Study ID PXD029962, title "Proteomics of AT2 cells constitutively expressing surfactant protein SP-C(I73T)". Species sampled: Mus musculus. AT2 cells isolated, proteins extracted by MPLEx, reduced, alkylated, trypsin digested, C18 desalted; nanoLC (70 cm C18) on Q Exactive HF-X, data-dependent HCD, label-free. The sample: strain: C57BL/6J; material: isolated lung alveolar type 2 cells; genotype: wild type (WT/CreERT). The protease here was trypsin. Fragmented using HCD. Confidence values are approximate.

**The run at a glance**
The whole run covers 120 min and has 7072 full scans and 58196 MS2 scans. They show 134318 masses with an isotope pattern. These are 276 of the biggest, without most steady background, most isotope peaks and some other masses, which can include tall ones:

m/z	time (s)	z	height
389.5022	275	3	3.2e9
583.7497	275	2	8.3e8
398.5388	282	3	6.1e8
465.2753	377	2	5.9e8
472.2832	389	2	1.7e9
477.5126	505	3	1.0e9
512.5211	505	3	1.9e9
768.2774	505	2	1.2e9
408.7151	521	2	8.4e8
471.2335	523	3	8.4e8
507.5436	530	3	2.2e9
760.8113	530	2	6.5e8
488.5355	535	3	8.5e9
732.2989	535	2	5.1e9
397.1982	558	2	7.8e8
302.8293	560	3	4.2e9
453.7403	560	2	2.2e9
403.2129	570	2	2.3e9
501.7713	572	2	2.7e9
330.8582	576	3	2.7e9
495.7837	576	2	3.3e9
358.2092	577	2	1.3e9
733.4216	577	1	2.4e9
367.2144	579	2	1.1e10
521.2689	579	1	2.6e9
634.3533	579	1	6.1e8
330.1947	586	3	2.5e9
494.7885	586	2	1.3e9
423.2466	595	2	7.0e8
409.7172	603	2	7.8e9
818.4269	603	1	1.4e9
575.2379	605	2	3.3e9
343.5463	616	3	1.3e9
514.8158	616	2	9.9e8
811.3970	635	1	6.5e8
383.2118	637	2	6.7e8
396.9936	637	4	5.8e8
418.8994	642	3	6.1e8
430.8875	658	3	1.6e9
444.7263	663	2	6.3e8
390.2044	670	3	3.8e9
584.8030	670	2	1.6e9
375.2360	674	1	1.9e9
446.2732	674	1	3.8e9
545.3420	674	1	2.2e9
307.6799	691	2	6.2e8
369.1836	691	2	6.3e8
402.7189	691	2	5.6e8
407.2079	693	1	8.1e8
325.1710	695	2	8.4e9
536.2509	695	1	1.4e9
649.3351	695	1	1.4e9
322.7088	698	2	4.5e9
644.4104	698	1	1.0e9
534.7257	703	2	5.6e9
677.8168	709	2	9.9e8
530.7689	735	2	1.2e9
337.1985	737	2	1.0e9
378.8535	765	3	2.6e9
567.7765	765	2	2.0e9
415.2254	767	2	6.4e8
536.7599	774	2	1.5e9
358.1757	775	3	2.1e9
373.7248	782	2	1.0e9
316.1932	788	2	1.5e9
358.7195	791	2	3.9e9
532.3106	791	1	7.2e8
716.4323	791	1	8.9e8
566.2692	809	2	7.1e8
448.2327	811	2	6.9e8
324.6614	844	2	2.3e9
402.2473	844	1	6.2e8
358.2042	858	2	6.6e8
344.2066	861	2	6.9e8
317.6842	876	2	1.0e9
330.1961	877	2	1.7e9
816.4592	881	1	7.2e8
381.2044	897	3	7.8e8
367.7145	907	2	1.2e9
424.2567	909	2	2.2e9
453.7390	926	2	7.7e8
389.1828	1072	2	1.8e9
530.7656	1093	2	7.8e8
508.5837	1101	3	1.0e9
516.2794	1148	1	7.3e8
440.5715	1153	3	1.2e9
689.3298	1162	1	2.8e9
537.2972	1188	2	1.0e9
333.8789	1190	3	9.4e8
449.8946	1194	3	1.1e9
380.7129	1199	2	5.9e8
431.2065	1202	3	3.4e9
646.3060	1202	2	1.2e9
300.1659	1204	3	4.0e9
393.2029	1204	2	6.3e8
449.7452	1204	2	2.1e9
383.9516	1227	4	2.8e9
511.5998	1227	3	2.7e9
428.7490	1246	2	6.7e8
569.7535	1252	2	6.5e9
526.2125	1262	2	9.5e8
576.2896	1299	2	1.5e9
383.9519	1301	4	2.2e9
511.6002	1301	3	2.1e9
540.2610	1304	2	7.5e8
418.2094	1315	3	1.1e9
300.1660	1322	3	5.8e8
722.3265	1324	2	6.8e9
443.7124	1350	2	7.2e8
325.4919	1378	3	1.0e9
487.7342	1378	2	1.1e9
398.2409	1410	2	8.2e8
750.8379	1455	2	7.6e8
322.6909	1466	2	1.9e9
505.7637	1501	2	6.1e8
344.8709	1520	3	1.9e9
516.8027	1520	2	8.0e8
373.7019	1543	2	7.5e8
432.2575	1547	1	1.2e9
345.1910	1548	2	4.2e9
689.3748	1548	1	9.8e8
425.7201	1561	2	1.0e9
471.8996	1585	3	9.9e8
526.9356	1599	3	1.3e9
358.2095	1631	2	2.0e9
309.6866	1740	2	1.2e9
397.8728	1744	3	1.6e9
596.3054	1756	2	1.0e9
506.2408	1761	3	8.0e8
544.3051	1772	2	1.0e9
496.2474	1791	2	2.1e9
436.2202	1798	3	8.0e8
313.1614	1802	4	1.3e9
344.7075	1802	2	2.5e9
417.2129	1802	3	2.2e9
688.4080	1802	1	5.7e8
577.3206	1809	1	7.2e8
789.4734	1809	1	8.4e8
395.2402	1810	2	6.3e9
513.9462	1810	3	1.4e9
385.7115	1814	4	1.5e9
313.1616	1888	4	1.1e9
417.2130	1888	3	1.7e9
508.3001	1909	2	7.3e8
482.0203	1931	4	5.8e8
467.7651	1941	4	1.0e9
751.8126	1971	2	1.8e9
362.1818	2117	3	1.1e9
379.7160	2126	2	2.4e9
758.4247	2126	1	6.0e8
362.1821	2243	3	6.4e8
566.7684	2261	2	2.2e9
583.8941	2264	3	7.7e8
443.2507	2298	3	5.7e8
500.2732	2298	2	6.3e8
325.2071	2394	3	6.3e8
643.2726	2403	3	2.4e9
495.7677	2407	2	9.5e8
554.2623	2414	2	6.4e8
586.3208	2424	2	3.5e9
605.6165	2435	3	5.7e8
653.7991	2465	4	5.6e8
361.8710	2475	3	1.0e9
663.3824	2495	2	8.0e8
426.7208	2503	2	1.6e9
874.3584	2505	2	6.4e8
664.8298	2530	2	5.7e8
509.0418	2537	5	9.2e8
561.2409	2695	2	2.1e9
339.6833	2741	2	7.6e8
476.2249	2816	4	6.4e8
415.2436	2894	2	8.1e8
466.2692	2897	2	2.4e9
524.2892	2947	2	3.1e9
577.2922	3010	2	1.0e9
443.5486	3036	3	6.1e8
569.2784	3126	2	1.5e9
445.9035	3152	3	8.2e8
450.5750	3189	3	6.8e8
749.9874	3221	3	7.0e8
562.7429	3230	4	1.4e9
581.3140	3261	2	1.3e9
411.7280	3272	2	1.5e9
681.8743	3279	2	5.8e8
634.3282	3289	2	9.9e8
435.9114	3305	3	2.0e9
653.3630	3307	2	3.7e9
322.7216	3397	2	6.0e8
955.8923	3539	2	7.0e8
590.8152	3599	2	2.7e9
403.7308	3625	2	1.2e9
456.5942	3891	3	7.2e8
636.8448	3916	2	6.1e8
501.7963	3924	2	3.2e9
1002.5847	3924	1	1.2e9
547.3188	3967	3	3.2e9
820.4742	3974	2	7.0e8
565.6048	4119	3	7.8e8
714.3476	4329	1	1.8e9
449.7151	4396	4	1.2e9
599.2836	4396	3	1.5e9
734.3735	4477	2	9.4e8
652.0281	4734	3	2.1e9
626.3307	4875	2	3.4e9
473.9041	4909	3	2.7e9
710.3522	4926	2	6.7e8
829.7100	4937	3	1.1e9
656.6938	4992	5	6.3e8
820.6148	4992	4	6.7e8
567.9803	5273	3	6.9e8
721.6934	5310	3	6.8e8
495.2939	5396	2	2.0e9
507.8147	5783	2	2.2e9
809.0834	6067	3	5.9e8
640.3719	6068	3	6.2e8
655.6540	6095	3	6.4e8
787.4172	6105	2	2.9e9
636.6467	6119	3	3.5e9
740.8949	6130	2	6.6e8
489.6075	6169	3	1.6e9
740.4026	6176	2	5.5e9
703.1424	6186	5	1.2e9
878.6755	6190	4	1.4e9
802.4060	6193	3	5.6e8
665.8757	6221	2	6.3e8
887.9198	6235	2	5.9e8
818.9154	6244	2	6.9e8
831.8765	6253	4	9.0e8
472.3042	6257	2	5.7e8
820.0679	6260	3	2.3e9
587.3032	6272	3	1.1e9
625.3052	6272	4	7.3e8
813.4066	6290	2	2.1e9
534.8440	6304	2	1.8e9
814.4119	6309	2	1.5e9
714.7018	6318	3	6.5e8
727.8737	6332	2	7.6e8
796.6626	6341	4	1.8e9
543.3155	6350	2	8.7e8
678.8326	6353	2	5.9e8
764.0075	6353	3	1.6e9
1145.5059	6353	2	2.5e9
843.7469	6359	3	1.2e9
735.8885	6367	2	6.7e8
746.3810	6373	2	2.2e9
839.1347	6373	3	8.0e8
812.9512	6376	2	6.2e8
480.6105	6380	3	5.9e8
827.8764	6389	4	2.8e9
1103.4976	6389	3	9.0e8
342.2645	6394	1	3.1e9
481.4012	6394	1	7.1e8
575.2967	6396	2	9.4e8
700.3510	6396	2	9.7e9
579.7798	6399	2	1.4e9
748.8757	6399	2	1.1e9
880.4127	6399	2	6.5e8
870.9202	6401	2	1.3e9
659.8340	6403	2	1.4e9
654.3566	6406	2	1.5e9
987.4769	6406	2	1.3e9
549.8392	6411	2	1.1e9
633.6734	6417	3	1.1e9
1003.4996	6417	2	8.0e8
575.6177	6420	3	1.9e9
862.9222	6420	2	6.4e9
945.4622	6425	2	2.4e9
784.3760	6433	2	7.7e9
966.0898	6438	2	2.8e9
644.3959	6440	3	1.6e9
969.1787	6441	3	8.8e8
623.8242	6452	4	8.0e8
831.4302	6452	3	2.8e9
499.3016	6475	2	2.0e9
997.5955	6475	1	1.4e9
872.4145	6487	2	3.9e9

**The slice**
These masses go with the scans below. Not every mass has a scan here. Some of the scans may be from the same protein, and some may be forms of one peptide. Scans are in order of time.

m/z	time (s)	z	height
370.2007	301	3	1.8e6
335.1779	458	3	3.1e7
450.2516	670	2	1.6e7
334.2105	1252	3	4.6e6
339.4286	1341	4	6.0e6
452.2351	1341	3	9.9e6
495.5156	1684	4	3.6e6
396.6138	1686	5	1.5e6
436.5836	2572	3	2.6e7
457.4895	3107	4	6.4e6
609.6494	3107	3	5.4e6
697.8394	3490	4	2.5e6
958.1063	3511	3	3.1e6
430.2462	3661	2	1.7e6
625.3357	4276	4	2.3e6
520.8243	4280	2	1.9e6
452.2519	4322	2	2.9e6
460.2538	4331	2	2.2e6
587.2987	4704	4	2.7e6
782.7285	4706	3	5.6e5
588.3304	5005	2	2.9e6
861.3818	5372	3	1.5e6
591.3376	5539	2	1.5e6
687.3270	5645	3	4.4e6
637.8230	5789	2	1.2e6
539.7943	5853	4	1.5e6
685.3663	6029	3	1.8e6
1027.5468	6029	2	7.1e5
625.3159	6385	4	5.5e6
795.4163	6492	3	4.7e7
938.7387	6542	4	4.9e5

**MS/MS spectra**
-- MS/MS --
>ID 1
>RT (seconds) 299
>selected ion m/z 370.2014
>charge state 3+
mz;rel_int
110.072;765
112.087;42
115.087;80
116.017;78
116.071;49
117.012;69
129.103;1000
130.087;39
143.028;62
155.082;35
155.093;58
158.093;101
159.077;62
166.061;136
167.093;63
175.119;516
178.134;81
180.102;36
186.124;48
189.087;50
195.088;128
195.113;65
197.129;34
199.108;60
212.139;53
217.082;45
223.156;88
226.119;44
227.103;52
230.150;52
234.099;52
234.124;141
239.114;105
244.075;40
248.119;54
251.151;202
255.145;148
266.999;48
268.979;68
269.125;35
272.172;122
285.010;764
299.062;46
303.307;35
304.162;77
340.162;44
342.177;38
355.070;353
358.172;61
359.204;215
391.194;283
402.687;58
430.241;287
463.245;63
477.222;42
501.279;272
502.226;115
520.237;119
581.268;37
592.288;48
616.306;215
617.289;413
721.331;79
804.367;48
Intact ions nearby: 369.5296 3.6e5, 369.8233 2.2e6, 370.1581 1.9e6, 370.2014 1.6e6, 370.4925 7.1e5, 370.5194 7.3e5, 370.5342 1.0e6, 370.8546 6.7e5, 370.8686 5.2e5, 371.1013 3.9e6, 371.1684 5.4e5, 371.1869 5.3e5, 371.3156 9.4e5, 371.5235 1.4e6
First choice: LHGGKDAASPR
How sure: confident, 99%
Close rivals: n/a
Source protein: DNA topoisomerase 2-beta (Top2b, Q64511)
Fragment assignments: 110.072 (Imm-H); 175.119 (y1); 430.241 (y4); 501.279 (y5); 359.204 (y3); 616.306 (y6); 251.151 (b2); 255.145 (y2-NH3); 272.172 (y2); 158.093 (y1-NH3); 223.156 (a2); 358.172 (int(GGKD)); 112.087 (Imm-R-NH3); 342.177 (y3-NH3)

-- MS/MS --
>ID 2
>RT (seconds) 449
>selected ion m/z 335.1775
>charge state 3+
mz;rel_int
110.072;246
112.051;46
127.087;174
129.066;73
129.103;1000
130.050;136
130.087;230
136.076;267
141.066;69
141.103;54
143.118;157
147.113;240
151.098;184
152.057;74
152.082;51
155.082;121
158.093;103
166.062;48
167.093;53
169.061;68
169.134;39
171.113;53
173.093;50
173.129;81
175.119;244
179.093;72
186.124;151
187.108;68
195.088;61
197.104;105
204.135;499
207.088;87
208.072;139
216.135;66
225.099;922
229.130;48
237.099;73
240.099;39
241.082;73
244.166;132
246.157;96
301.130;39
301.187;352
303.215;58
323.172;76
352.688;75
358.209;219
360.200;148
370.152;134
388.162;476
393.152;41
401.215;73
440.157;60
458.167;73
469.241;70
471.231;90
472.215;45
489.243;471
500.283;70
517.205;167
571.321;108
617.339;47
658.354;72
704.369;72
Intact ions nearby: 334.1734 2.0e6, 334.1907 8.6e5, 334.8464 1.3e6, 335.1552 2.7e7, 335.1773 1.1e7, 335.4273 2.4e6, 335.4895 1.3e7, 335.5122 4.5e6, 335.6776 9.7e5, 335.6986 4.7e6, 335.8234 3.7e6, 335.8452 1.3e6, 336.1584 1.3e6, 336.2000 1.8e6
First choice: EGLSKENAR
How sure: confident, 99%
Close rivals: n/a
Source protein: NADP-dependent malic enzyme (Me1, P06801)
Fragment assignments: 489.243 (y4); 175.119 (y1); 360.200 (y3); 158.093 (y1-NH3); 246.157 (y2); 471.231 (y4-H2O); 352.688 (y6(2+)); 704.369 (y6); 169.061 (b2-H2O); 229.130 (y2-NH3); 617.339 (y5); 472.215 (y4-NH3)
Probably co-isolated: SHYEEGPGK/3 at m/z 335.16, with 147.113 (y1); 204.135 (y2); 225.099 (b2); 301.187 (y3); 358.209 (y4); 388.162 (b3); 517.205 (b4)

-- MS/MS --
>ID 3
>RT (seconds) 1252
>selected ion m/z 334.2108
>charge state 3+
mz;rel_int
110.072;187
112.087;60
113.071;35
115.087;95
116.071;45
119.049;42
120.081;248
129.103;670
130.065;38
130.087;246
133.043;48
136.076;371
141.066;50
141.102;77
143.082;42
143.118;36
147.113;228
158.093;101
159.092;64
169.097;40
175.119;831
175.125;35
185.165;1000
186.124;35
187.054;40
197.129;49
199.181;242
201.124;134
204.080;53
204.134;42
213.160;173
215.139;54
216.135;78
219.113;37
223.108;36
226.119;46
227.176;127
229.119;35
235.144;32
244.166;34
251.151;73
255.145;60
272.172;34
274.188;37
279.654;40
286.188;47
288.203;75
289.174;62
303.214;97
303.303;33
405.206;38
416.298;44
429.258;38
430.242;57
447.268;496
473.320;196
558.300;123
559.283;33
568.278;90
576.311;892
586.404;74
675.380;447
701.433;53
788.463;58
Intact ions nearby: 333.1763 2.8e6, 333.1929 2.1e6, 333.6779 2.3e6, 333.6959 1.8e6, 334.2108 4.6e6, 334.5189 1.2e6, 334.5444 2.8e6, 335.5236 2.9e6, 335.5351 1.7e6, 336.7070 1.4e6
First choice: VILVEGSKR
How sure: confident, 99%
Close rivals: n/a
Source protein: Protoporphyrinogen oxidase (Ppox, P51175)
Fragment assignments: 185.165 (a2); 576.311 (y5); 175.119 (y1); 447.268 (y4); 675.380 (y6); 199.181 (int(IL-CO)); 213.160 (b2); 201.124 (int(VE-CO)); 227.176 (int(IL)); 558.300 (y5-H2O); 158.093 (y1-NH3); 303.214 (y2); 216.135 (int(SK)); 112.087 (Imm-R-NH3); 788.463 (y7); 430.242 (y4-NH3); 286.188 (y2-NH3); 279.654 (y5-H2O(2+)); 429.258 (y4-H2O); 229.119 (int(VE)); 559.283 (y5-NH3)

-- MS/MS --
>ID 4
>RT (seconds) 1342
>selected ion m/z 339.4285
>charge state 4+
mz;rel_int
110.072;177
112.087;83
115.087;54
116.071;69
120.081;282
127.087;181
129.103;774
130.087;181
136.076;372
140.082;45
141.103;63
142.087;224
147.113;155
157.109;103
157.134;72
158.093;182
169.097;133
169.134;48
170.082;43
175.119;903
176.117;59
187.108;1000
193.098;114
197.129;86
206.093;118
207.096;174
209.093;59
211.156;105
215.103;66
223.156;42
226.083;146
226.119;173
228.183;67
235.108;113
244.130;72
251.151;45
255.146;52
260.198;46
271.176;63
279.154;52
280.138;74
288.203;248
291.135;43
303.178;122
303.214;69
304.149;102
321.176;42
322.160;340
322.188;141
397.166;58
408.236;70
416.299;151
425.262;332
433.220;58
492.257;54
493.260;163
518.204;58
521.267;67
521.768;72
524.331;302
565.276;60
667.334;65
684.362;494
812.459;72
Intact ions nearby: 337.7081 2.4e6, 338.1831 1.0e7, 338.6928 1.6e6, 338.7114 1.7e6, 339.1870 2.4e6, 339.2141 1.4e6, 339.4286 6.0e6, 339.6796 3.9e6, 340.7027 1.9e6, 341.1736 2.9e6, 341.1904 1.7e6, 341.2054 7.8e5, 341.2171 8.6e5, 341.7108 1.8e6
First choice: VDVGGDKC(cam)VHLR
How sure: confident, 99%
Close rivals: n/a
Source protein: Cystatin-B (Cstb, Q62426)
Fragment assignments: 187.108 (a2); 175.119 (y1); 684.362 (y5); 425.262 (y3); 524.331 (y4); 288.203 (y2); 158.093 (y1-NH3); 110.072 (Imm-H); 157.109 (y1-H2O); 112.087 (Imm-R-NH3); 812.459 (y6); 244.130 (int(DK)); 521.768 (y9(2+) M+1); 408.236 (y3-NH3); 521.267 (y9(2+)); 215.103 (b2); 667.334 (y5-NH3); 271.176 (y2-NH3); 397.166 (int(C(cam)VH)); 251.151 (int(HL)); 223.156 (int(HL-CO))

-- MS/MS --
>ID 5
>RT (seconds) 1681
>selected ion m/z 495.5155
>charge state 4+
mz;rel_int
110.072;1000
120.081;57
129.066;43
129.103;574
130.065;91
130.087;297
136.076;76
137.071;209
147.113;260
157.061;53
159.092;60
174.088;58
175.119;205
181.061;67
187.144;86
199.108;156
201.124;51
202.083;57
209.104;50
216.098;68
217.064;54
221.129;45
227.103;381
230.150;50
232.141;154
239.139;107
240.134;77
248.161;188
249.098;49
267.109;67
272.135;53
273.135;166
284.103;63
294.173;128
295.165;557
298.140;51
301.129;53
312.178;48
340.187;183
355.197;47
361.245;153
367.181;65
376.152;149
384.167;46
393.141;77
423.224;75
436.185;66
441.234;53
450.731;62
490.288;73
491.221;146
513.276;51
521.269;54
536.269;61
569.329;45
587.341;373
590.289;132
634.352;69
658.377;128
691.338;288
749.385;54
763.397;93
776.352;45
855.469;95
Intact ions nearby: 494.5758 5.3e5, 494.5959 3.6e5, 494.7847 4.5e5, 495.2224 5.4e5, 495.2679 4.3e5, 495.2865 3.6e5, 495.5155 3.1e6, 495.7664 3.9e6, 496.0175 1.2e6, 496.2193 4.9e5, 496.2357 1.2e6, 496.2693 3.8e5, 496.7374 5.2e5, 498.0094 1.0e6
First choice: NSQKVDRLDGAHAPELTK
How sure: fairly confident, 90%
Close rivals: n/a
Source protein: Glutaredoxin-3 (Glrx3, Q9CQM9)
Fragment assignments: 110.072 (Imm-H); 129.103 (y1-H2O); 587.341 (y5); 130.087 (y1-NH3); 147.113 (y1); 248.161 (y2); 340.187 (int(PEL)); 361.245 (y3); 294.173 (y5(2+)); 658.377 (y6); 490.288 (y4); 174.088 (a2); 202.083 (b2); 441.234 (int(PELT)); 298.140 (int(APE)); 230.150 (y2-H2O); 569.329 (y5-H2O)

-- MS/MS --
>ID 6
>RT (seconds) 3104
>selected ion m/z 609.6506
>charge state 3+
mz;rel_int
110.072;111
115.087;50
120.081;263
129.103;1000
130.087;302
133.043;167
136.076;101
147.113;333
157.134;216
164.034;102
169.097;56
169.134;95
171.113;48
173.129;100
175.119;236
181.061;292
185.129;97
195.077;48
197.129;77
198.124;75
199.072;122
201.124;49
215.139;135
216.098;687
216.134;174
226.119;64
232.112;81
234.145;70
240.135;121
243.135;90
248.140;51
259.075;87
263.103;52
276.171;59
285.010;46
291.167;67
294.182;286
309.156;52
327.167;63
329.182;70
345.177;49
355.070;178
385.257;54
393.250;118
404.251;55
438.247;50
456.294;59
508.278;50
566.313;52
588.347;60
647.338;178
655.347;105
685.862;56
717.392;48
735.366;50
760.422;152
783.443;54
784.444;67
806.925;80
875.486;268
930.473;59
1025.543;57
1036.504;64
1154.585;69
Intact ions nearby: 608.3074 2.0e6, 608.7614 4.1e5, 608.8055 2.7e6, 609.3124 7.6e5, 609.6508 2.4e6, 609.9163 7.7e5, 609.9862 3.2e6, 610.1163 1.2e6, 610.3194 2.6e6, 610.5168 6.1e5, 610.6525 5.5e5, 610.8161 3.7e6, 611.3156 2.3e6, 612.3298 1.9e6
First choice: SQLESKENQKFDVFK
How sure: confident, 99%
Close rivals: n/a
Source protein: Cystatin-B (Cstb, Q62426)
Fragment assignments: 129.103 (y1-H2O); 216.098 (b2); 147.113 (y1); 130.087 (y1-NH3); 294.182 (y2); 120.081 (Imm-F); 199.072 (b2-NH3); 393.250 (y3); 655.347 (y5); 197.129 (y3(2+)); 329.182 (b3); 1154.585 (y9); 327.167 (int(ESK-H2O)); 276.171 (y2-H2O); 1025.543 (y8); 783.443 (y6); 508.278 (y4); 345.177 (int(ESK))

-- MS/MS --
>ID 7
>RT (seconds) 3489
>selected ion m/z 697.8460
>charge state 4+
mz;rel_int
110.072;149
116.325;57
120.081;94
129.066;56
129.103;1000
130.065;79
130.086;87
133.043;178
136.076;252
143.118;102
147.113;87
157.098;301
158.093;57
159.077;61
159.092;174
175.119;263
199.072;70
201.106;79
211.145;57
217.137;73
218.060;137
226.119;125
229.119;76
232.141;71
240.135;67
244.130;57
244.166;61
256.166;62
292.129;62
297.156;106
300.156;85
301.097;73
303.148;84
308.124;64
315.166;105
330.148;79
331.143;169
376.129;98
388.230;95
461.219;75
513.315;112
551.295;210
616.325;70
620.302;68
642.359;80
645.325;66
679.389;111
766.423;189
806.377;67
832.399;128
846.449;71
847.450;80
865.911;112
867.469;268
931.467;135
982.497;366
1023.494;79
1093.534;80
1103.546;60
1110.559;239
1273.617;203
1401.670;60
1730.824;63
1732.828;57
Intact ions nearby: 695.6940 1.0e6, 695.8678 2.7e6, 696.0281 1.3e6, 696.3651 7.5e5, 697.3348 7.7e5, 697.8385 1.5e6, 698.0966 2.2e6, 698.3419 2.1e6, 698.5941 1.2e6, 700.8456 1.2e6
First choice: VGVGTC(cam)GIADKPMTQYQDTSKYNVR
How sure: confident, 99%
Close rivals: n/a
Source protein: Survival of motor neuron-related-splicing factor 30 (Smndc1, Q8BGT7)
Fragment assignments: 129.103 (a2); 982.497 (y8); 157.098 (b2); 867.469 (y7); 175.119 (y1); 136.076 (Imm-Y); 1110.559 (y9); 551.295 (y4); 1273.617 (y10); 766.423 (y6); 133.043 (Imm-C(cam)); 331.143 (int(C(cam)GI)); 218.060 (int(C(cam)G)); 865.911 (y14(2+)); 679.389 (y5); 315.166 (int(ADK)); 376.129 (int(GTC(cam)G)); 388.230 (y3); 300.156 (int(IAD)); 1093.534 (y9-NH3); 330.148 (int(PMT)); 1730.824 (y14); 256.166 (b3); 292.129 (int(QY)); 159.077 (int(GT)); 1401.670 (y11); 158.093 (y1-NH3); 244.130 (int(DK))

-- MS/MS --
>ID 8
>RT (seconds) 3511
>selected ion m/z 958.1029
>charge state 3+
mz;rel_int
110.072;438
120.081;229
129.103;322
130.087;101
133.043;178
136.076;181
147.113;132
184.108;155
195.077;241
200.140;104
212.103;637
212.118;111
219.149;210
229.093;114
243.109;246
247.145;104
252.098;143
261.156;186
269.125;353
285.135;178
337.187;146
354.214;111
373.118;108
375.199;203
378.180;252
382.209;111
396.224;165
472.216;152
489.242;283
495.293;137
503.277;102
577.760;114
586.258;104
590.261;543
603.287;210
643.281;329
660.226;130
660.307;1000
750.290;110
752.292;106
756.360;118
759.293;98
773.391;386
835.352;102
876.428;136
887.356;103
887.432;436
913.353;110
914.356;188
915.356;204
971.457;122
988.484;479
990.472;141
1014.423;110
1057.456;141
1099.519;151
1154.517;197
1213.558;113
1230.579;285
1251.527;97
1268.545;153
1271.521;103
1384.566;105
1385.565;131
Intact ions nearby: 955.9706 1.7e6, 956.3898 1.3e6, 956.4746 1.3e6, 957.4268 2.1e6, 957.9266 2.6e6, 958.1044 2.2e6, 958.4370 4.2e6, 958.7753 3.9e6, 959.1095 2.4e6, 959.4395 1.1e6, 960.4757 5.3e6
First choice: NPGIQVHEDYDC(cam)TLNQTNIGNNNNK
How sure: confident, 99%
Close rivals: n/a
Source protein: Protein mono-ADP-ribosyltransferase PARP3 (Parp3, Q3ULW8)
Fragment assignments: 660.307 (y6); 212.103 (b2); 988.484 (y9); 110.072 (Imm-H); 887.432 (y8); 773.391 (y7); 269.125 (b3); 643.281 (y6-NH3); 129.103 (y1-H2O); 1230.579 (y11); 489.242 (y4); 243.109 (int(NQ)); 195.077 (b2-NH3); 603.287 (y5); 375.199 (y3); 261.156 (y2); 136.076 (Imm-Y); 133.043 (Imm-C(cam)); 396.224 (int(PGIQ)); 184.108 (a2); 1268.545 (b11); 472.216 (y4-NH3); 1099.519 (y10-NH3); 252.098 (b3-NH3); 990.472 (b9); 495.293 (int(PGIQV)); 147.113 (y1); 971.457 (y9-NH3); 756.360 (y7-NH3); 229.093 (int(NN)); 1213.558 (y11-NH3); 382.209 (b4); 354.214 (a4); 586.258 (y5-NH3); 130.087 (y1-NH3); 1251.527 (b11-NH3)

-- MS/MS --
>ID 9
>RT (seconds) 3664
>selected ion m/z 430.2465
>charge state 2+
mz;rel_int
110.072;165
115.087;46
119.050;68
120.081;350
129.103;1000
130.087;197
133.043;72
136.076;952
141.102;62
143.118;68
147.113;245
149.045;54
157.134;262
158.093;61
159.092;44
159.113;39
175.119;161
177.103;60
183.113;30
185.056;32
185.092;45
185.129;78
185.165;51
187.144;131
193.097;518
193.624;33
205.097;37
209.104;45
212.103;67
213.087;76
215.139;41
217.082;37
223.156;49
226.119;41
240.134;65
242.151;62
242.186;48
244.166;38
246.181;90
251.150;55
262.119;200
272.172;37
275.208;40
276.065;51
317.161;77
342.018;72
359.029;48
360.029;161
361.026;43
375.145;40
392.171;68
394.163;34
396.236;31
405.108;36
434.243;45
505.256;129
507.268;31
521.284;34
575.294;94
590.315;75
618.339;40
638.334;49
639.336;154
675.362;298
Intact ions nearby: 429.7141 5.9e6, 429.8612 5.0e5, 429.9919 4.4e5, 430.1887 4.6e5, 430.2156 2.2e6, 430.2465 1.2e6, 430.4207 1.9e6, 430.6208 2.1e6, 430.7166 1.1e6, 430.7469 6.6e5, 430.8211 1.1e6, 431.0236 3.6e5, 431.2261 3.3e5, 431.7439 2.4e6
First choice: ALGLLC(cam)GR
How sure: confident, 99%
Close rivals: n/a
Source protein: NPC intracellular cholesterol transporter 1 (Npc1, O35604)
Fragment assignments: 675.362 (y6); 157.134 (a2); 175.119 (y1); 505.256 (y4); 185.129 (b2); 133.043 (Imm-C(cam)); 392.171 (y3); 242.151 (b3); 158.093 (y1-NH3); 375.145 (y3-NH3); 618.339 (y5)

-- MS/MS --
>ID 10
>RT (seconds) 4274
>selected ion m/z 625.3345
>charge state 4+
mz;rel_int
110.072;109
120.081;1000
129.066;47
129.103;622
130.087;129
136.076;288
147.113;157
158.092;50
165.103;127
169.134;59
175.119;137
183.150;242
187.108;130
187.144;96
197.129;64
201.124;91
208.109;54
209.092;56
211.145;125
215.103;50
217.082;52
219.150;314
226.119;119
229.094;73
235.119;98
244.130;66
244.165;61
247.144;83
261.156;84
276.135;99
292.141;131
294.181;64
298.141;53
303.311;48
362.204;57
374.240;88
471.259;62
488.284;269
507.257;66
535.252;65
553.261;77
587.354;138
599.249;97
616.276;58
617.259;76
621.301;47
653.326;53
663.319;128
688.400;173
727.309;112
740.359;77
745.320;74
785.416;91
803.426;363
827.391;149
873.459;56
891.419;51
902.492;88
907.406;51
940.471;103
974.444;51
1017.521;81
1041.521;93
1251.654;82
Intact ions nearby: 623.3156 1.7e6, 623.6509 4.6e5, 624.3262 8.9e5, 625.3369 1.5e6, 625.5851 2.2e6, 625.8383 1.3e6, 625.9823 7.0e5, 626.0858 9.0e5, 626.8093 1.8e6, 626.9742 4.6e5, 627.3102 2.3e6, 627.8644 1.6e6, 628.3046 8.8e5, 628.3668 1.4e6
First choice: VFQPLPHENK(cam)PLTLSSYQTNK
How sure: tentative, 40%
Close rivals: VFQPLPH(cam)ENKPLTLSSYQTNK (doubtful, 25%); anything else (doubtful, 35%)
The peaks do not settle the modification site.
Source protein: Cystatin-B (Cstb, Q62426), if the peptide is right
Fragment assignments (best match): 120.081 (Imm-F); 129.103 (y1-H2O); 219.150 (a2); 136.076 (Imm-Y); 147.113 (y1); 827.391 (y7); 130.087 (y1-NH3); 663.319 (int(PHENK(cam))); 110.072 (Imm-H); 940.471 (y8); 1041.521 (y9); 261.156 (y2); 247.144 (b2); 1251.654 (y11); 740.359 (y6); 244.130 (y2-NH3); 362.204 (y3); 653.326 (y5)

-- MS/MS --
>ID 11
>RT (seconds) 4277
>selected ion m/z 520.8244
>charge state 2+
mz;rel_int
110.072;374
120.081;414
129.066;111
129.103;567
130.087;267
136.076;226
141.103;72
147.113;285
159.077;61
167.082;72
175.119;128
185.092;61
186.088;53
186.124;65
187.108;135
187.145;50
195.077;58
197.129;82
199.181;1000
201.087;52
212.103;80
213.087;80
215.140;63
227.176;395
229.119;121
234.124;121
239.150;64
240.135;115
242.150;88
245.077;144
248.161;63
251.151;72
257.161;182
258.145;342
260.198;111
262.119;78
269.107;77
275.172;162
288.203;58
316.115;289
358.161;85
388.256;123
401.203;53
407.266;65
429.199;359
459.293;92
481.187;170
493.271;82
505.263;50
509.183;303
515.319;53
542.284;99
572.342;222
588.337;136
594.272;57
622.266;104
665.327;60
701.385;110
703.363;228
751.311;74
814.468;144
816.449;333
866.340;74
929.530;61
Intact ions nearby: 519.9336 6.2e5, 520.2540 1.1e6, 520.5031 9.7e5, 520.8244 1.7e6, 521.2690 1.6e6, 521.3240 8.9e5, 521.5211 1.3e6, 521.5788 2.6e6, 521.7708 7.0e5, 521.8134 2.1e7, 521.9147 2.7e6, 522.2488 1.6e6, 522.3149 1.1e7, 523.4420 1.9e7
First choice: ILLEGPGTLK
How sure: fairly confident, 95%
Close rivals: n/a
Source protein: Serine/threonine-protein kinase ULK4 (Ulk4, Q3V129)
Fragment assignments: 199.181 (a2); 129.103 (y1-H2O); 227.176 (b2); 147.113 (y1); 130.087 (y1-NH3); 572.342 (y6); 814.468 (y8); 260.198 (y2); 701.385 (y7); 212.103 (int(GPG)); 515.319 (y5)
Probably co-isolated: LLIDEAIQK/2 at m/z 521.81, with 275.172 (y2); 388.256 (y3); 459.293 (y4); 588.337 (y5); 703.363 (y6); 816.449 (y7); 929.530 (y8)

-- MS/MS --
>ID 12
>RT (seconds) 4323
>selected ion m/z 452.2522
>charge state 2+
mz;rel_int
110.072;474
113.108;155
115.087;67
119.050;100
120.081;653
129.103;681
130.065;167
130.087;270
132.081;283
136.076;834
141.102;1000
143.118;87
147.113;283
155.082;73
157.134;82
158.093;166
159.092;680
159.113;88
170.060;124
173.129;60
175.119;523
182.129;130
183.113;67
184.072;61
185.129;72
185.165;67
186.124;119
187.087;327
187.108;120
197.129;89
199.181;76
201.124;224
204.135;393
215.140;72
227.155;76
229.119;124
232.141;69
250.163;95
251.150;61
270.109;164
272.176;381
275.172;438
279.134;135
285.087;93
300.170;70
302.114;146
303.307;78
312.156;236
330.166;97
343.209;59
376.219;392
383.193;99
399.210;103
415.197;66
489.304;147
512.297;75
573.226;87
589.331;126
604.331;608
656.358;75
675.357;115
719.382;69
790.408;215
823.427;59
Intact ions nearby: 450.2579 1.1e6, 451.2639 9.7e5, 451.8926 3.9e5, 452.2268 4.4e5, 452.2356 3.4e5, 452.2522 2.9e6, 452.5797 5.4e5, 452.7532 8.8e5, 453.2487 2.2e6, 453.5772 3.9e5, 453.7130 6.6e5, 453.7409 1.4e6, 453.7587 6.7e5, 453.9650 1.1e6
First choice: LWDLTAGK
How sure: confident, 99%
Close rivals: n/a
Source protein: Katanin p80 WD40 repeat-containing subunit B1 (Katnb1, Q8BG40)
Fragment assignments: 129.103 (y1-H2O); 159.092 (Imm-W); 604.331 (y6); 275.172 (y3); 204.135 (y2); 376.219 (y4); 272.176 (a2); 147.113 (y1); 130.087 (y1-NH3); 312.156 (int(DLT-H2O)); 790.408 (y7); 489.304 (y5); 187.108 (y2-NH3); 186.124 (y2-H2O); 330.166 (int(DLT)); 300.170 (b2); 415.197 (b3)

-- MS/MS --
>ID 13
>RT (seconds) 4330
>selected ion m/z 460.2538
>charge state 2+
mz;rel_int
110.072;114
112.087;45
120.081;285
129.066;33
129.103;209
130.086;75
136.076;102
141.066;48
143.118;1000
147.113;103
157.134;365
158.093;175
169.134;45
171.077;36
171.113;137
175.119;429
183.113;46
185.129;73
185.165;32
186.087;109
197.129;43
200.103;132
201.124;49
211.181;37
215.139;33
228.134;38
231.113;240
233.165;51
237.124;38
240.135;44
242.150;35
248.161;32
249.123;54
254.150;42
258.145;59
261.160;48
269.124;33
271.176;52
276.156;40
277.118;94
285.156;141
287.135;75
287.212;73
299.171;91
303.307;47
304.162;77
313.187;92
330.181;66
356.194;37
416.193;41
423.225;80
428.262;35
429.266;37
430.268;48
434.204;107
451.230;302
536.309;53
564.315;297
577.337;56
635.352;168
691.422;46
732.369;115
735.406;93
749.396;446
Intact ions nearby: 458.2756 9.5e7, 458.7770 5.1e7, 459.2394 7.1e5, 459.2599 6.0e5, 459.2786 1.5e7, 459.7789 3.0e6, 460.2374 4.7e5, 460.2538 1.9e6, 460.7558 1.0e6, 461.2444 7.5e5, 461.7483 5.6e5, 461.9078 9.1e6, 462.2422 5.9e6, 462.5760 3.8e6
First choice: GINAIFER
How sure: confident, 99%
Close rivals: n/a
Source protein: Pre-mRNA-splicing factor CWC22 homolog (Cwc22, Q8C5N3)
Fragment assignments: 143.118 (a2); 749.396 (y6); 175.119 (y1); 157.134 (int(AI-CO)); 451.230 (y3); 564.315 (y4); 120.081 (Imm-F); 158.093 (y1-NH3); 635.352 (y5); 285.156 (b3); 171.113 (b2); 732.369 (y6-NH3); 186.087 (int(NA)); 434.204 (y3-NH3); 277.118 (int(FE)); 299.171 (int(INA)); 304.162 (y2); 287.135 (y2-NH3); 185.129 (int(AI)); 249.123 (int(FE-CO)); 233.165 (int(IF-CO)); 261.160 (int(IF)); 112.087 (Imm-R-NH3); 228.134 (int(IN)); 356.194 (b4)

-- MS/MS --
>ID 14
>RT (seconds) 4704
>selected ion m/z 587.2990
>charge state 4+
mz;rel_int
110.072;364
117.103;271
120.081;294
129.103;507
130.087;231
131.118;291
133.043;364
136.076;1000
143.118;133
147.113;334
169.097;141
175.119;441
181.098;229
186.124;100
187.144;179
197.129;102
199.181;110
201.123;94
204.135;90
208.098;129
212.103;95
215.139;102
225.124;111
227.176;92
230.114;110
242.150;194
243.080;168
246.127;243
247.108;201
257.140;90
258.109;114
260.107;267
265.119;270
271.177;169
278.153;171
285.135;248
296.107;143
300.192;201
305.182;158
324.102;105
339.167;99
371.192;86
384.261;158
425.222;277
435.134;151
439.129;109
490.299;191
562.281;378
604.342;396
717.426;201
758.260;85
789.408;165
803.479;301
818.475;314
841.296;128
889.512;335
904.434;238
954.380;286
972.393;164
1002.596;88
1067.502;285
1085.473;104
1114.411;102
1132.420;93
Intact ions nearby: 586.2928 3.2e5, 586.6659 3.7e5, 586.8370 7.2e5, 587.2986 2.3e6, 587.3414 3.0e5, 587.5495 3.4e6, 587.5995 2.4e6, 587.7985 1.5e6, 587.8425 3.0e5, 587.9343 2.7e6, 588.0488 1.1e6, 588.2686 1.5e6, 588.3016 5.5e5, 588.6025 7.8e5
First choice: VC(cam)IDSEHSSDTLLATLNK(cam)TGK
How sure: fairly confident, 90%
Close rivals: n/a
Source protein: Copper transport protein ATOX1 (Atox1, O08997)
Fragment assignments: 129.103 (y1-H2O); 604.342 (y5); 110.072 (Imm-H); 133.043 (Imm-C(cam)); 889.512 (y8); 147.113 (y1); 818.475 (y7); 260.107 (b2); 130.087 (y1-NH3); 717.426 (y6); 490.299 (y4); 305.182 (y3); 186.124 (y2-H2O); 204.135 (y2); 1002.596 (y9)

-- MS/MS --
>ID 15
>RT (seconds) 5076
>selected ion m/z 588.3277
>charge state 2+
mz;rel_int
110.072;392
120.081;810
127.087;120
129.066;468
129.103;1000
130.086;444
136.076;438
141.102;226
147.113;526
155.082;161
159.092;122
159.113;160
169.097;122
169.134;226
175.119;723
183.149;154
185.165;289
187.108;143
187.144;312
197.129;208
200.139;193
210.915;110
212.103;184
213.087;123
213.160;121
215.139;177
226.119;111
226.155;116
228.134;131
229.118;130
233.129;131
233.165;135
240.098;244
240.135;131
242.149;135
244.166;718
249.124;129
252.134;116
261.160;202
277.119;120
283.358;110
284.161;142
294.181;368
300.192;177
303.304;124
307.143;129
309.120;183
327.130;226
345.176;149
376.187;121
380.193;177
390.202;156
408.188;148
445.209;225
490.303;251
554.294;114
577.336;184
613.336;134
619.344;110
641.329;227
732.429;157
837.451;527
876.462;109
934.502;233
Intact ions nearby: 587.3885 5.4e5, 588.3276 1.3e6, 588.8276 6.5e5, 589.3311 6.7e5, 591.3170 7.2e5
First choice: AGLPPYSPVFK
How sure: confident, 99%
Close rivals: n/a
Source protein: Mitochondrial carrier homolog 1 (Mtch1, Q791T5)
Fragment assignments: 129.103 (y1-H2O); 120.081 (Imm-F); 837.451 (y7); 147.113 (y1); 129.066 (b2); 130.086 (y1-NH3); 136.076 (Imm-Y); 294.181 (y2); 490.303 (y4); 934.502 (y8); 641.329 (int(PPYSPV)); 445.209 (int(PPYS)); 577.336 (y5); 284.161 (int(SPV)); 242.149 (b3)

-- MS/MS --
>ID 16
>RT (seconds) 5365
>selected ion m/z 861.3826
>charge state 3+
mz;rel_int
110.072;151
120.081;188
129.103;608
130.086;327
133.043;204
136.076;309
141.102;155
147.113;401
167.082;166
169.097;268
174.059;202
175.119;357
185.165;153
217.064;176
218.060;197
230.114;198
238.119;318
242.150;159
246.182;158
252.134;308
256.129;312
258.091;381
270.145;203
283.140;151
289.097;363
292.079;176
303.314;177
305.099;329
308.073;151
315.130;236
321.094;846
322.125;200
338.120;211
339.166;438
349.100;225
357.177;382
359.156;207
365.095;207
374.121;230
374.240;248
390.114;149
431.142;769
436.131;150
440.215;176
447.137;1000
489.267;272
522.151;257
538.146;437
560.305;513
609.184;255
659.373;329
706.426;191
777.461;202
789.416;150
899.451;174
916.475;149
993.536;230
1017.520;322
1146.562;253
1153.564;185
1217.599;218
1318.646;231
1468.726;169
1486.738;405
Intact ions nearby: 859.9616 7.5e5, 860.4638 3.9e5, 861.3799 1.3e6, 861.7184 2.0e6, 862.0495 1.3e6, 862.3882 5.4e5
First choice: (ac)-MM(ox)C(cam)GAPSATMPATAETQEVADQVK
How sure: fairly confident, 90%
Close rivals: (ac)-M(ox)MC(cam)GAPSATMPATAETQEVADQVK (doubtful, 10%)
The peaks do not settle the modification site.
Source protein: Cystatin-B (Cstb, Q62426)
Fragment assignments (best match): 321.094 (b2); 129.103 (y1-H2O); 560.305 (y5); 339.166 (int(QEV-H2O)); 538.146 (b4); 1486.738 (y14); 147.113 (y1); 357.177 (int(QEV)); 289.097 (int(C(cam)GA)); 659.373 (y6); 130.086 (y1-NH3); 1017.520 (y9); 238.119 (int(APS-H2O)); 256.129 (int(APS)); 252.134 (int(PAT-H2O)); 489.267 (y4); 609.184 (b5); 1146.562 (y10); 374.240 (y3); 315.130 (int(ADQ)); 1318.646 (y12); 1217.599 (y11); 359.156 (int(ETQ)); 365.095 (int(M(ox)C(cam)G)); 133.043 (Imm-C(cam)); 270.145 (int(PAT)); 174.059 (b1); 899.451 (y8-NH3); 1468.726 (y14-H2O); 246.182 (y2); 436.131 (int(M(ox)C(cam)GA)); 916.475 (y8)

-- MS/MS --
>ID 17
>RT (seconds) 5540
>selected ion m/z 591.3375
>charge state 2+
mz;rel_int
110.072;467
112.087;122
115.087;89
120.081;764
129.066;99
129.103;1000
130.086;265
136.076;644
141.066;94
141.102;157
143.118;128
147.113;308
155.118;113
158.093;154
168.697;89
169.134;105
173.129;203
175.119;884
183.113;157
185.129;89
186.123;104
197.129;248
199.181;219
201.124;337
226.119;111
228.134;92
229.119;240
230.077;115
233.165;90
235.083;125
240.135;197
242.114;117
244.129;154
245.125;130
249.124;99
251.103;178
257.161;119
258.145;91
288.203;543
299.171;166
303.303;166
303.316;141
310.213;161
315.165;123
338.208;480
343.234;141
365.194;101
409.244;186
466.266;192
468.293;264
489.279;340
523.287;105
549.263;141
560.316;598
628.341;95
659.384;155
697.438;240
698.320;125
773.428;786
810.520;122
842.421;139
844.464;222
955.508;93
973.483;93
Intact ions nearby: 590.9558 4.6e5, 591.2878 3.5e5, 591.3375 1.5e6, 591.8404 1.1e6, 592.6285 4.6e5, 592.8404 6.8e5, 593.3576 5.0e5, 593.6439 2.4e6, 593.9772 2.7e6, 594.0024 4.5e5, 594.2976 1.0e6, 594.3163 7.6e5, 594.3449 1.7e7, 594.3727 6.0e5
First choice: (pyro)-QLLAGGVAGAVSR
How sure: confident, 99%
Close rivals: n/a
Source protein: Mitochondrial adenyl nucleotide antiporter SLC25A24 (Slc25a24, Q8BMD8)
Fragment assignments: 175.119 (y1); 773.428 (y9); 560.316 (y6); 338.208 (b3); 489.279 (y5); 197.129 (a2); 844.464 (y10); 240.135 (int(AVS-H2O)); 466.266 (b5); 409.244 (b4); 299.171 (int(LAGG)); 310.213 (a3); 659.384 (y7); 158.093 (y1-NH3); 245.125 (y2-NH3); 315.165 (int(GAVS)); 112.087 (Imm-R-NH3); 523.287 (b6); 228.134 (int(GVA)); 258.145 (int(AVS))

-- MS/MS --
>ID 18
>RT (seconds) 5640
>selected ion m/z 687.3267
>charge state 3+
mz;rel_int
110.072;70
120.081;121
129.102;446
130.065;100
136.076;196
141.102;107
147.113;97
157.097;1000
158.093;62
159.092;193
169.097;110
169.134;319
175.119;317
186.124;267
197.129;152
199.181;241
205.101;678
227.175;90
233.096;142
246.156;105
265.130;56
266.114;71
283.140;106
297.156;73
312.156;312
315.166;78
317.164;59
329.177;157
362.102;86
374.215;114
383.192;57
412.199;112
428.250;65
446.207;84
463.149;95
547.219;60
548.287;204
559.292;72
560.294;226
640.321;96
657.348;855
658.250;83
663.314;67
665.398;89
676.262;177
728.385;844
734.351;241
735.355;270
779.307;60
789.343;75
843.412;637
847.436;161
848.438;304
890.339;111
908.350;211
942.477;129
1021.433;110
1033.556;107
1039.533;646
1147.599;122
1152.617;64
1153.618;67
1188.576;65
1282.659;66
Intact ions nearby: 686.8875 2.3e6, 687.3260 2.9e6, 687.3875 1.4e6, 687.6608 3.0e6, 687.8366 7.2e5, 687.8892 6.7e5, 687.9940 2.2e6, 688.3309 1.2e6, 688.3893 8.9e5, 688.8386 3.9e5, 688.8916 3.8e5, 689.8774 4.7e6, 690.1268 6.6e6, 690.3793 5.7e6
First choice: TMDDMGKEIPVDAPWQAR
How sure: confident, 99%
Close rivals: n/a
Source protein: Amine oxidase [flavin-containing] A (Maoa, Q64133)
Fragment assignments: 657.348 (y5); 728.385 (y6); 205.101 (a2); 1039.533 (y9); 843.412 (y7); 169.134 (int(PV-CO)); 175.119 (y1); 312.156 (int(PVD)); 186.124 (int(GK)); 560.294 (y4); 908.350 (b8); 159.092 (Imm-W); 329.177 (y5(2+)); 197.129 (int(PV)); 233.096 (b2); 942.477 (y8); 374.215 (y3); 412.199 (int(PWQ)); 890.339 (b8-H2O); 1021.433 (b9); 169.097 (int(AP)); 141.102 (int(AP-CO)); 246.156 (y2); 640.321 (y5-NH3); 463.149 (b4); 362.102 (int(MDD)); 446.207 (int(MGKE)); 315.166 (int(GKE)); 297.156 (int(GKE-H2O)); 1153.618 (y10 M+1); 428.250 (int(GKEI)); 1152.617 (y10); 158.093 (y1-NH3); 779.307 (b7); 317.164 (int(MGK)); 383.192 (int(PVDA))

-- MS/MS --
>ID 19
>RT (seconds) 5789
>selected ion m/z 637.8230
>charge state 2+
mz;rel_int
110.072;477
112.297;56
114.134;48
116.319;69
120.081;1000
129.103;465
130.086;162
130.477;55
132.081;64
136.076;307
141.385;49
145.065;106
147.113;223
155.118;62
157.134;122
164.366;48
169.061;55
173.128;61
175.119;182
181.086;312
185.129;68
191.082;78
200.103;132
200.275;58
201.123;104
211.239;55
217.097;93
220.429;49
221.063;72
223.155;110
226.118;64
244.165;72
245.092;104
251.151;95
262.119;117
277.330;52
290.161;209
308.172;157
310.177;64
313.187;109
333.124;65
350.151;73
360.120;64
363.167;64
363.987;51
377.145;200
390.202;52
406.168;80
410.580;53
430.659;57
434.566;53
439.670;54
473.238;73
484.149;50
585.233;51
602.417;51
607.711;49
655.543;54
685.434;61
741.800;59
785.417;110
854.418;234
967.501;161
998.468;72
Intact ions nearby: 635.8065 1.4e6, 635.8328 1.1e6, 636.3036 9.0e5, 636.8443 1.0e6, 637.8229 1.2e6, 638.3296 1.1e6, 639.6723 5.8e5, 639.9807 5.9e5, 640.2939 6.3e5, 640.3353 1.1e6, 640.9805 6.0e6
First choice: FNDILAQYYK
How sure: leaning, 80%
Close rivals: anything else (doubtful, 20%)
Source protein: Dynein, axonemal, heavy chain 10 (Dnah10, D3YYQ8), if the peptide is right
Fragment assignments: 120.081 (Imm-F); 129.103 (y1-H2O); 136.076 (Imm-Y); 147.113 (y1); 377.145 (b3); 130.086 (y1-NH3); 262.119 (b2); 785.417 (y6); 313.187 (int(LAQ)); 245.092 (b2-NH3); 473.238 (y3); 363.167 (int(AQY)); 310.177 (y2); 360.120 (b3-NH3)

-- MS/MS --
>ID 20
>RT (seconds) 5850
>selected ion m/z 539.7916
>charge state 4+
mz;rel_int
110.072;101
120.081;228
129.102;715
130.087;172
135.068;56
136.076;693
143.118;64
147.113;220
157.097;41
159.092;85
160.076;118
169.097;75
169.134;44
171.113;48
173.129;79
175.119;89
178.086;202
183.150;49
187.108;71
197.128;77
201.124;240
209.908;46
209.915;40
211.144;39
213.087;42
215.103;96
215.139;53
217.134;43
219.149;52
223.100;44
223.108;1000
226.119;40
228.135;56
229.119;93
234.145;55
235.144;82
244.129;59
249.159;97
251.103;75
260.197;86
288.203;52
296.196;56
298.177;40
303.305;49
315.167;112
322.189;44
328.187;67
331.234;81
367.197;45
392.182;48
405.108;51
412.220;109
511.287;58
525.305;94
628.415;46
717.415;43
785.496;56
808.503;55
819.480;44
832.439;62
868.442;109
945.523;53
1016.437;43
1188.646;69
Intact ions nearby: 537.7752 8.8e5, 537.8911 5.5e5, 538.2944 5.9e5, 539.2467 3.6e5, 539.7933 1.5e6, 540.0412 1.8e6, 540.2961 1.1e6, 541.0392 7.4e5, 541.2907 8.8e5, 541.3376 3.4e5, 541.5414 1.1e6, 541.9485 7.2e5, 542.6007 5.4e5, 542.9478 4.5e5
First choice: SYVDLYVKDKLDETGVALK
How sure: fairly confident, 90%
Close rivals: n/a
Source protein: DNA topoisomerase 2-beta (Top2b, Q64511)
Fragment assignments: 223.108 (a2); 129.102 (y1-H2O); 136.076 (Imm-Y); 147.113 (y1); 130.087 (y1-NH3); 260.197 (y2); 331.234 (y3); 251.103 (b2); 1188.646 (y11); 328.187 (int(VDL)); 832.439 (y8); 228.135 (int(GVA)); 945.523 (y9); 392.182 (int(DLY)); 717.415 (y7)

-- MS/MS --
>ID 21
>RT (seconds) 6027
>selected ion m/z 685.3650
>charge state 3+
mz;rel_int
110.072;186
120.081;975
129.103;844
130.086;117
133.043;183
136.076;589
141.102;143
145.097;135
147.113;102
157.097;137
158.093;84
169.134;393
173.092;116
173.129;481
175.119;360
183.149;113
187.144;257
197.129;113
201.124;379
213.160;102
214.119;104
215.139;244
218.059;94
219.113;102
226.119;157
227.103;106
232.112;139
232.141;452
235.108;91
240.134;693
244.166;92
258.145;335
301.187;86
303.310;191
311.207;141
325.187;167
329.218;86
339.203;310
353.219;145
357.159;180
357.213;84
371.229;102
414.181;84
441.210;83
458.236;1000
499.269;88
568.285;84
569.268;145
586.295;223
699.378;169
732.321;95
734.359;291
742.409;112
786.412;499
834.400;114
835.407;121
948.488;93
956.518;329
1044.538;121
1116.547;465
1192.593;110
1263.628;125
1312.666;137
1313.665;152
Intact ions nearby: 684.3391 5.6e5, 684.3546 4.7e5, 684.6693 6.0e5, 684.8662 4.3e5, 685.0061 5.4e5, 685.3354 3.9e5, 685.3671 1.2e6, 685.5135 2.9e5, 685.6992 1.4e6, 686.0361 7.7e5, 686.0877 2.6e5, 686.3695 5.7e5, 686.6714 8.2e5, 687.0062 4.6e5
First choice: GVTVLSGQPVC(cam)GLSLQPEGR
How sure: confident, 99%
Close rivals: n/a
Source protein: Protoporphyrinogen oxidase (Ppox, P51175)
Fragment assignments: 458.236 (y4); 129.103 (a2); 240.134 (b3-H2O); 786.412 (y7); 173.129 (int(VT-CO)); 1116.547 (y10); 232.141 (y2); 169.134 (int(PV-CO)); 201.124 (int(VT)); 175.119 (y1); 258.145 (b3); 956.518 (y9); 339.203 (b4-H2O); 586.295 (y5); 133.043 (Imm-C(cam)); 357.159 (int(PVC(cam))); 699.378 (y6); 325.187 (int(QPV)); 226.119 (int(QP)); 1313.665 (y12 M+1); 569.268 (y5-NH3); 157.097 (b2); 1312.666 (y12); 197.129 (int(PV)); 742.409 (b8); 227.103 (int(PE)); 213.160 (int(VL)); 371.229 (int(GLSL)); 218.059 (int(C(cam)G)); 329.218 (a4); 568.285 (y5-H2O); 158.093 (y1-NH3); 357.213 (b4); 414.181 (int(PVC(cam)G)); 441.210 (y4-NH3)

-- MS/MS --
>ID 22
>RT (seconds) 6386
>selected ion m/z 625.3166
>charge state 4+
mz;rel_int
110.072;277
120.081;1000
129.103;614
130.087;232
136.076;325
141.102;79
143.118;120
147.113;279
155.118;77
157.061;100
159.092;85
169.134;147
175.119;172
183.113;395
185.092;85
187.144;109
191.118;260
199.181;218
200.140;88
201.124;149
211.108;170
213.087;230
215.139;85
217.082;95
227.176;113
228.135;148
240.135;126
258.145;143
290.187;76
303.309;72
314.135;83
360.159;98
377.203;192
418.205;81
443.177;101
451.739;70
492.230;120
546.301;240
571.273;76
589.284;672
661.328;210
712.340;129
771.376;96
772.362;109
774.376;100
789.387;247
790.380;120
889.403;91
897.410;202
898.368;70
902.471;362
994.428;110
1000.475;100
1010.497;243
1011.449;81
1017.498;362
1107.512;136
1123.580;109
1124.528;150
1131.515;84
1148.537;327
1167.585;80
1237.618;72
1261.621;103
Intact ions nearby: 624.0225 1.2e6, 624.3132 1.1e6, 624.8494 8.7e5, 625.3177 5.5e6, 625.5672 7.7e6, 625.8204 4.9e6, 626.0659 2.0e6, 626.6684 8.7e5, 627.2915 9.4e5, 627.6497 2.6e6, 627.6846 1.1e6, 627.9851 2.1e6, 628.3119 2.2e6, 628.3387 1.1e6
First choice: LNSDFDRYLLLMDLQDRNEK
How sure: confident, 99%
Close rivals: n/a
Source protein: NADP-dependent malic enzyme (Me1, P06801)
Fragment assignments: 120.081 (Imm-F); 129.103 (y1-H2O); 902.471 (y7); 1017.498 (y8); 1148.537 (y9); 136.076 (Imm-Y); 147.113 (y1); 789.387 (y6); 546.301 (y4); 130.087 (y1-NH3); 199.181 (int(LL-CO)); 661.328 (y5); 211.108 (b2-NH3); 228.135 (b2); 258.145 (y2-H2O); 1107.512 (b9-NH3); 790.380 (b13-NH3(2+)); 227.176 (int(LL)); 994.428 (b8-NH3); 772.362 (y6-NH3); 1261.621 (y10); 1000.475 (y8-NH3); 360.159 (int(LMD)); 771.376 (y6-H2O); 200.140 (a2); 1131.515 (y9-NH3); 1011.449 (b8); 1237.618 (b10); 451.739 (y7(2+))

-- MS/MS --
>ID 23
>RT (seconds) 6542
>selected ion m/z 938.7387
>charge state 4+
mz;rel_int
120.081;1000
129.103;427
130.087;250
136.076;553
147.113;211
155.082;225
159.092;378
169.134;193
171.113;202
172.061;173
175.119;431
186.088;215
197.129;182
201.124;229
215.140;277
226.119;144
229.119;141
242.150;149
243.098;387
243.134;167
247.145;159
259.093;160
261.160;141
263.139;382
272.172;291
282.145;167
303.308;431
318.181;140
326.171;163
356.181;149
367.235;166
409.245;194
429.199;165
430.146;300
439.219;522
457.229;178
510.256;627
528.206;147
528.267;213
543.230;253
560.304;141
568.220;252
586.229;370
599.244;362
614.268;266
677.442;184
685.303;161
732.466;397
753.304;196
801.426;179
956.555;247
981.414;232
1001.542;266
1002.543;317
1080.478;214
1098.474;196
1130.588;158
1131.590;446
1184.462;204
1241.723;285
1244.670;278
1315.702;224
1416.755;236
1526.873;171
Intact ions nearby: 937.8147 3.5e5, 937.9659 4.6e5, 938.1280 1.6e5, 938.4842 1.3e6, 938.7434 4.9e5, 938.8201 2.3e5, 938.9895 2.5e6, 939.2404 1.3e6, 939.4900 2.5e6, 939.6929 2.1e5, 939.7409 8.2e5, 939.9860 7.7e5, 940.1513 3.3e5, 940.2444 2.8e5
First choice: MDGGPGAPGSGDNAPTTEALFVALGAGVTALSHPLLYVK
How sure: tentative, 60%
Close rivals: anything else (tentative, 40%)
Source protein: Mitochondrial carrier homolog 1 (Mtch1, Q791T5), if the peptide is right
Fragment assignments: 120.081 (Imm-F); 136.076 (Imm-Y); 129.103 (y1-H2O); 732.466 (y6); 586.229 (b7); 1241.723 (y11); 568.220 (b7-H2O); 130.087 (y1-NH3); 956.555 (y8); 186.088 (int(GAG)); 147.113 (y1); 1184.462 (b14); 409.245 (y3); 429.199 (int(PTTE)); 242.150 (int(ALG)); 528.206 (int(PGSGDN)); 226.119 (int(PGA)); 318.181 (int(FVA))

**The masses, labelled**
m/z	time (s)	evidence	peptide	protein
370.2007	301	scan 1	LHGGKDAASPR	Top2b
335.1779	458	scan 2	EGLSKENAR	Me1
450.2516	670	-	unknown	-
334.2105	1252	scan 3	VILVEGSKR	Ppox
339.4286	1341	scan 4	VDVGGDKC(cam)VHLR	Cstb
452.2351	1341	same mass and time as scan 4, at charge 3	VDVGGDKC(cam)VHLR	Cstb
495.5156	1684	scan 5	NSQKVDRLDGAHAPELTK	Glrx3
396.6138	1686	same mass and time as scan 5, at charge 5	NSQKVDRLDGAHAPELTK	Glrx3
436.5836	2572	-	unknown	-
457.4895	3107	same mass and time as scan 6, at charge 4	SQLESKENQKFDVFK	Cstb
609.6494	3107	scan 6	SQLESKENQKFDVFK	Cstb
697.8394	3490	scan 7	VGVGTC(cam)GIADKPMTQYQDTSKYNVR	Smndc1
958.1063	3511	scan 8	NPGIQVHEDYDC(cam)TLNQTNIGNNNNK	Parp3
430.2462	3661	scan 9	ALGLLC(cam)GR	Npc1
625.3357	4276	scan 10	VFQPLPHENK(cam)PLTLSSYQTNK (only a guess)	Cstb, if the peptide is right
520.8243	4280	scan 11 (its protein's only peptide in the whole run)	ILLEGPGTLK	Ulk4 (rests on one peptide)
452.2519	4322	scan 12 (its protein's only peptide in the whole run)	LWDLTAGK	Katnb1 (rests on one peptide)
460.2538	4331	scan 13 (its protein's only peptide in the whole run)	GINAIFER	Cwc22 (rests on one peptide)
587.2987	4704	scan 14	VC(cam)IDSEHSSDTLLATLNK(cam)TGK	Atox1
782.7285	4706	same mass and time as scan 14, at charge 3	VC(cam)IDSEHSSDTLLATLNK(cam)TGK	Atox1
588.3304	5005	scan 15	AGLPPYSPVFK	Mtch1
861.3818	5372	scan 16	(ac)-MM(ox)C(cam)GAPSATMPATAETQEVADQVK (site uncertain)	Cstb
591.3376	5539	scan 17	(pyro)-QLLAGGVAGAVSR	Slc25a24
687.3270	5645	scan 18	TMDDMGKEIPVDAPWQAR	Maoa
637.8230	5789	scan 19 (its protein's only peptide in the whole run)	FNDILAQYYK (uncertain)	Dnah10, if the peptide is right (rests on one peptide)
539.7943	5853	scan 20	SYVDLYVKDKLDETGVALK	Top2b
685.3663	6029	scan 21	GVTVLSGQPVC(cam)GLSLQPEGR	Ppox
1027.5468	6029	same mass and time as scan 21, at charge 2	GVTVLSGQPVC(cam)GLSLQPEGR	Ppox
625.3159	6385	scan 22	LNSDFDRYLLLMDLQDRNEK	Me1
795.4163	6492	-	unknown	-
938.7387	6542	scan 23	MDGGPGAPGSGDNAPTTEALFVALGAGVTALSHPLLYVK (uncertain)	Mtch1, if the peptide is right

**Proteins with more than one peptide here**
- Scans 1 and 20: 2 peptides of DNA topoisomerase 2-beta (Top2b, Q64511). These scans cover residues 278-296 and 803-813 of its 1612 residues.
- Scans 2 and 22: 2 peptides of NADP-dependent malic enzyme (Me1, P06801). These scans cover residues 65-84 and 320-328 of its 572 residues.
- Scans 3 and 21: 2 peptides of Protoporphyrinogen oxidase (Ppox, P51175). These scans cover residues 30-38 and 248-267 of its 477 residues.
- Scans 4, 6 and 16: 3 peptides of Cystatin-B (Cstb, Q62426). These scans cover residues 1-39 and 57-68 of its 98 residues. Scan 10 may belong here too.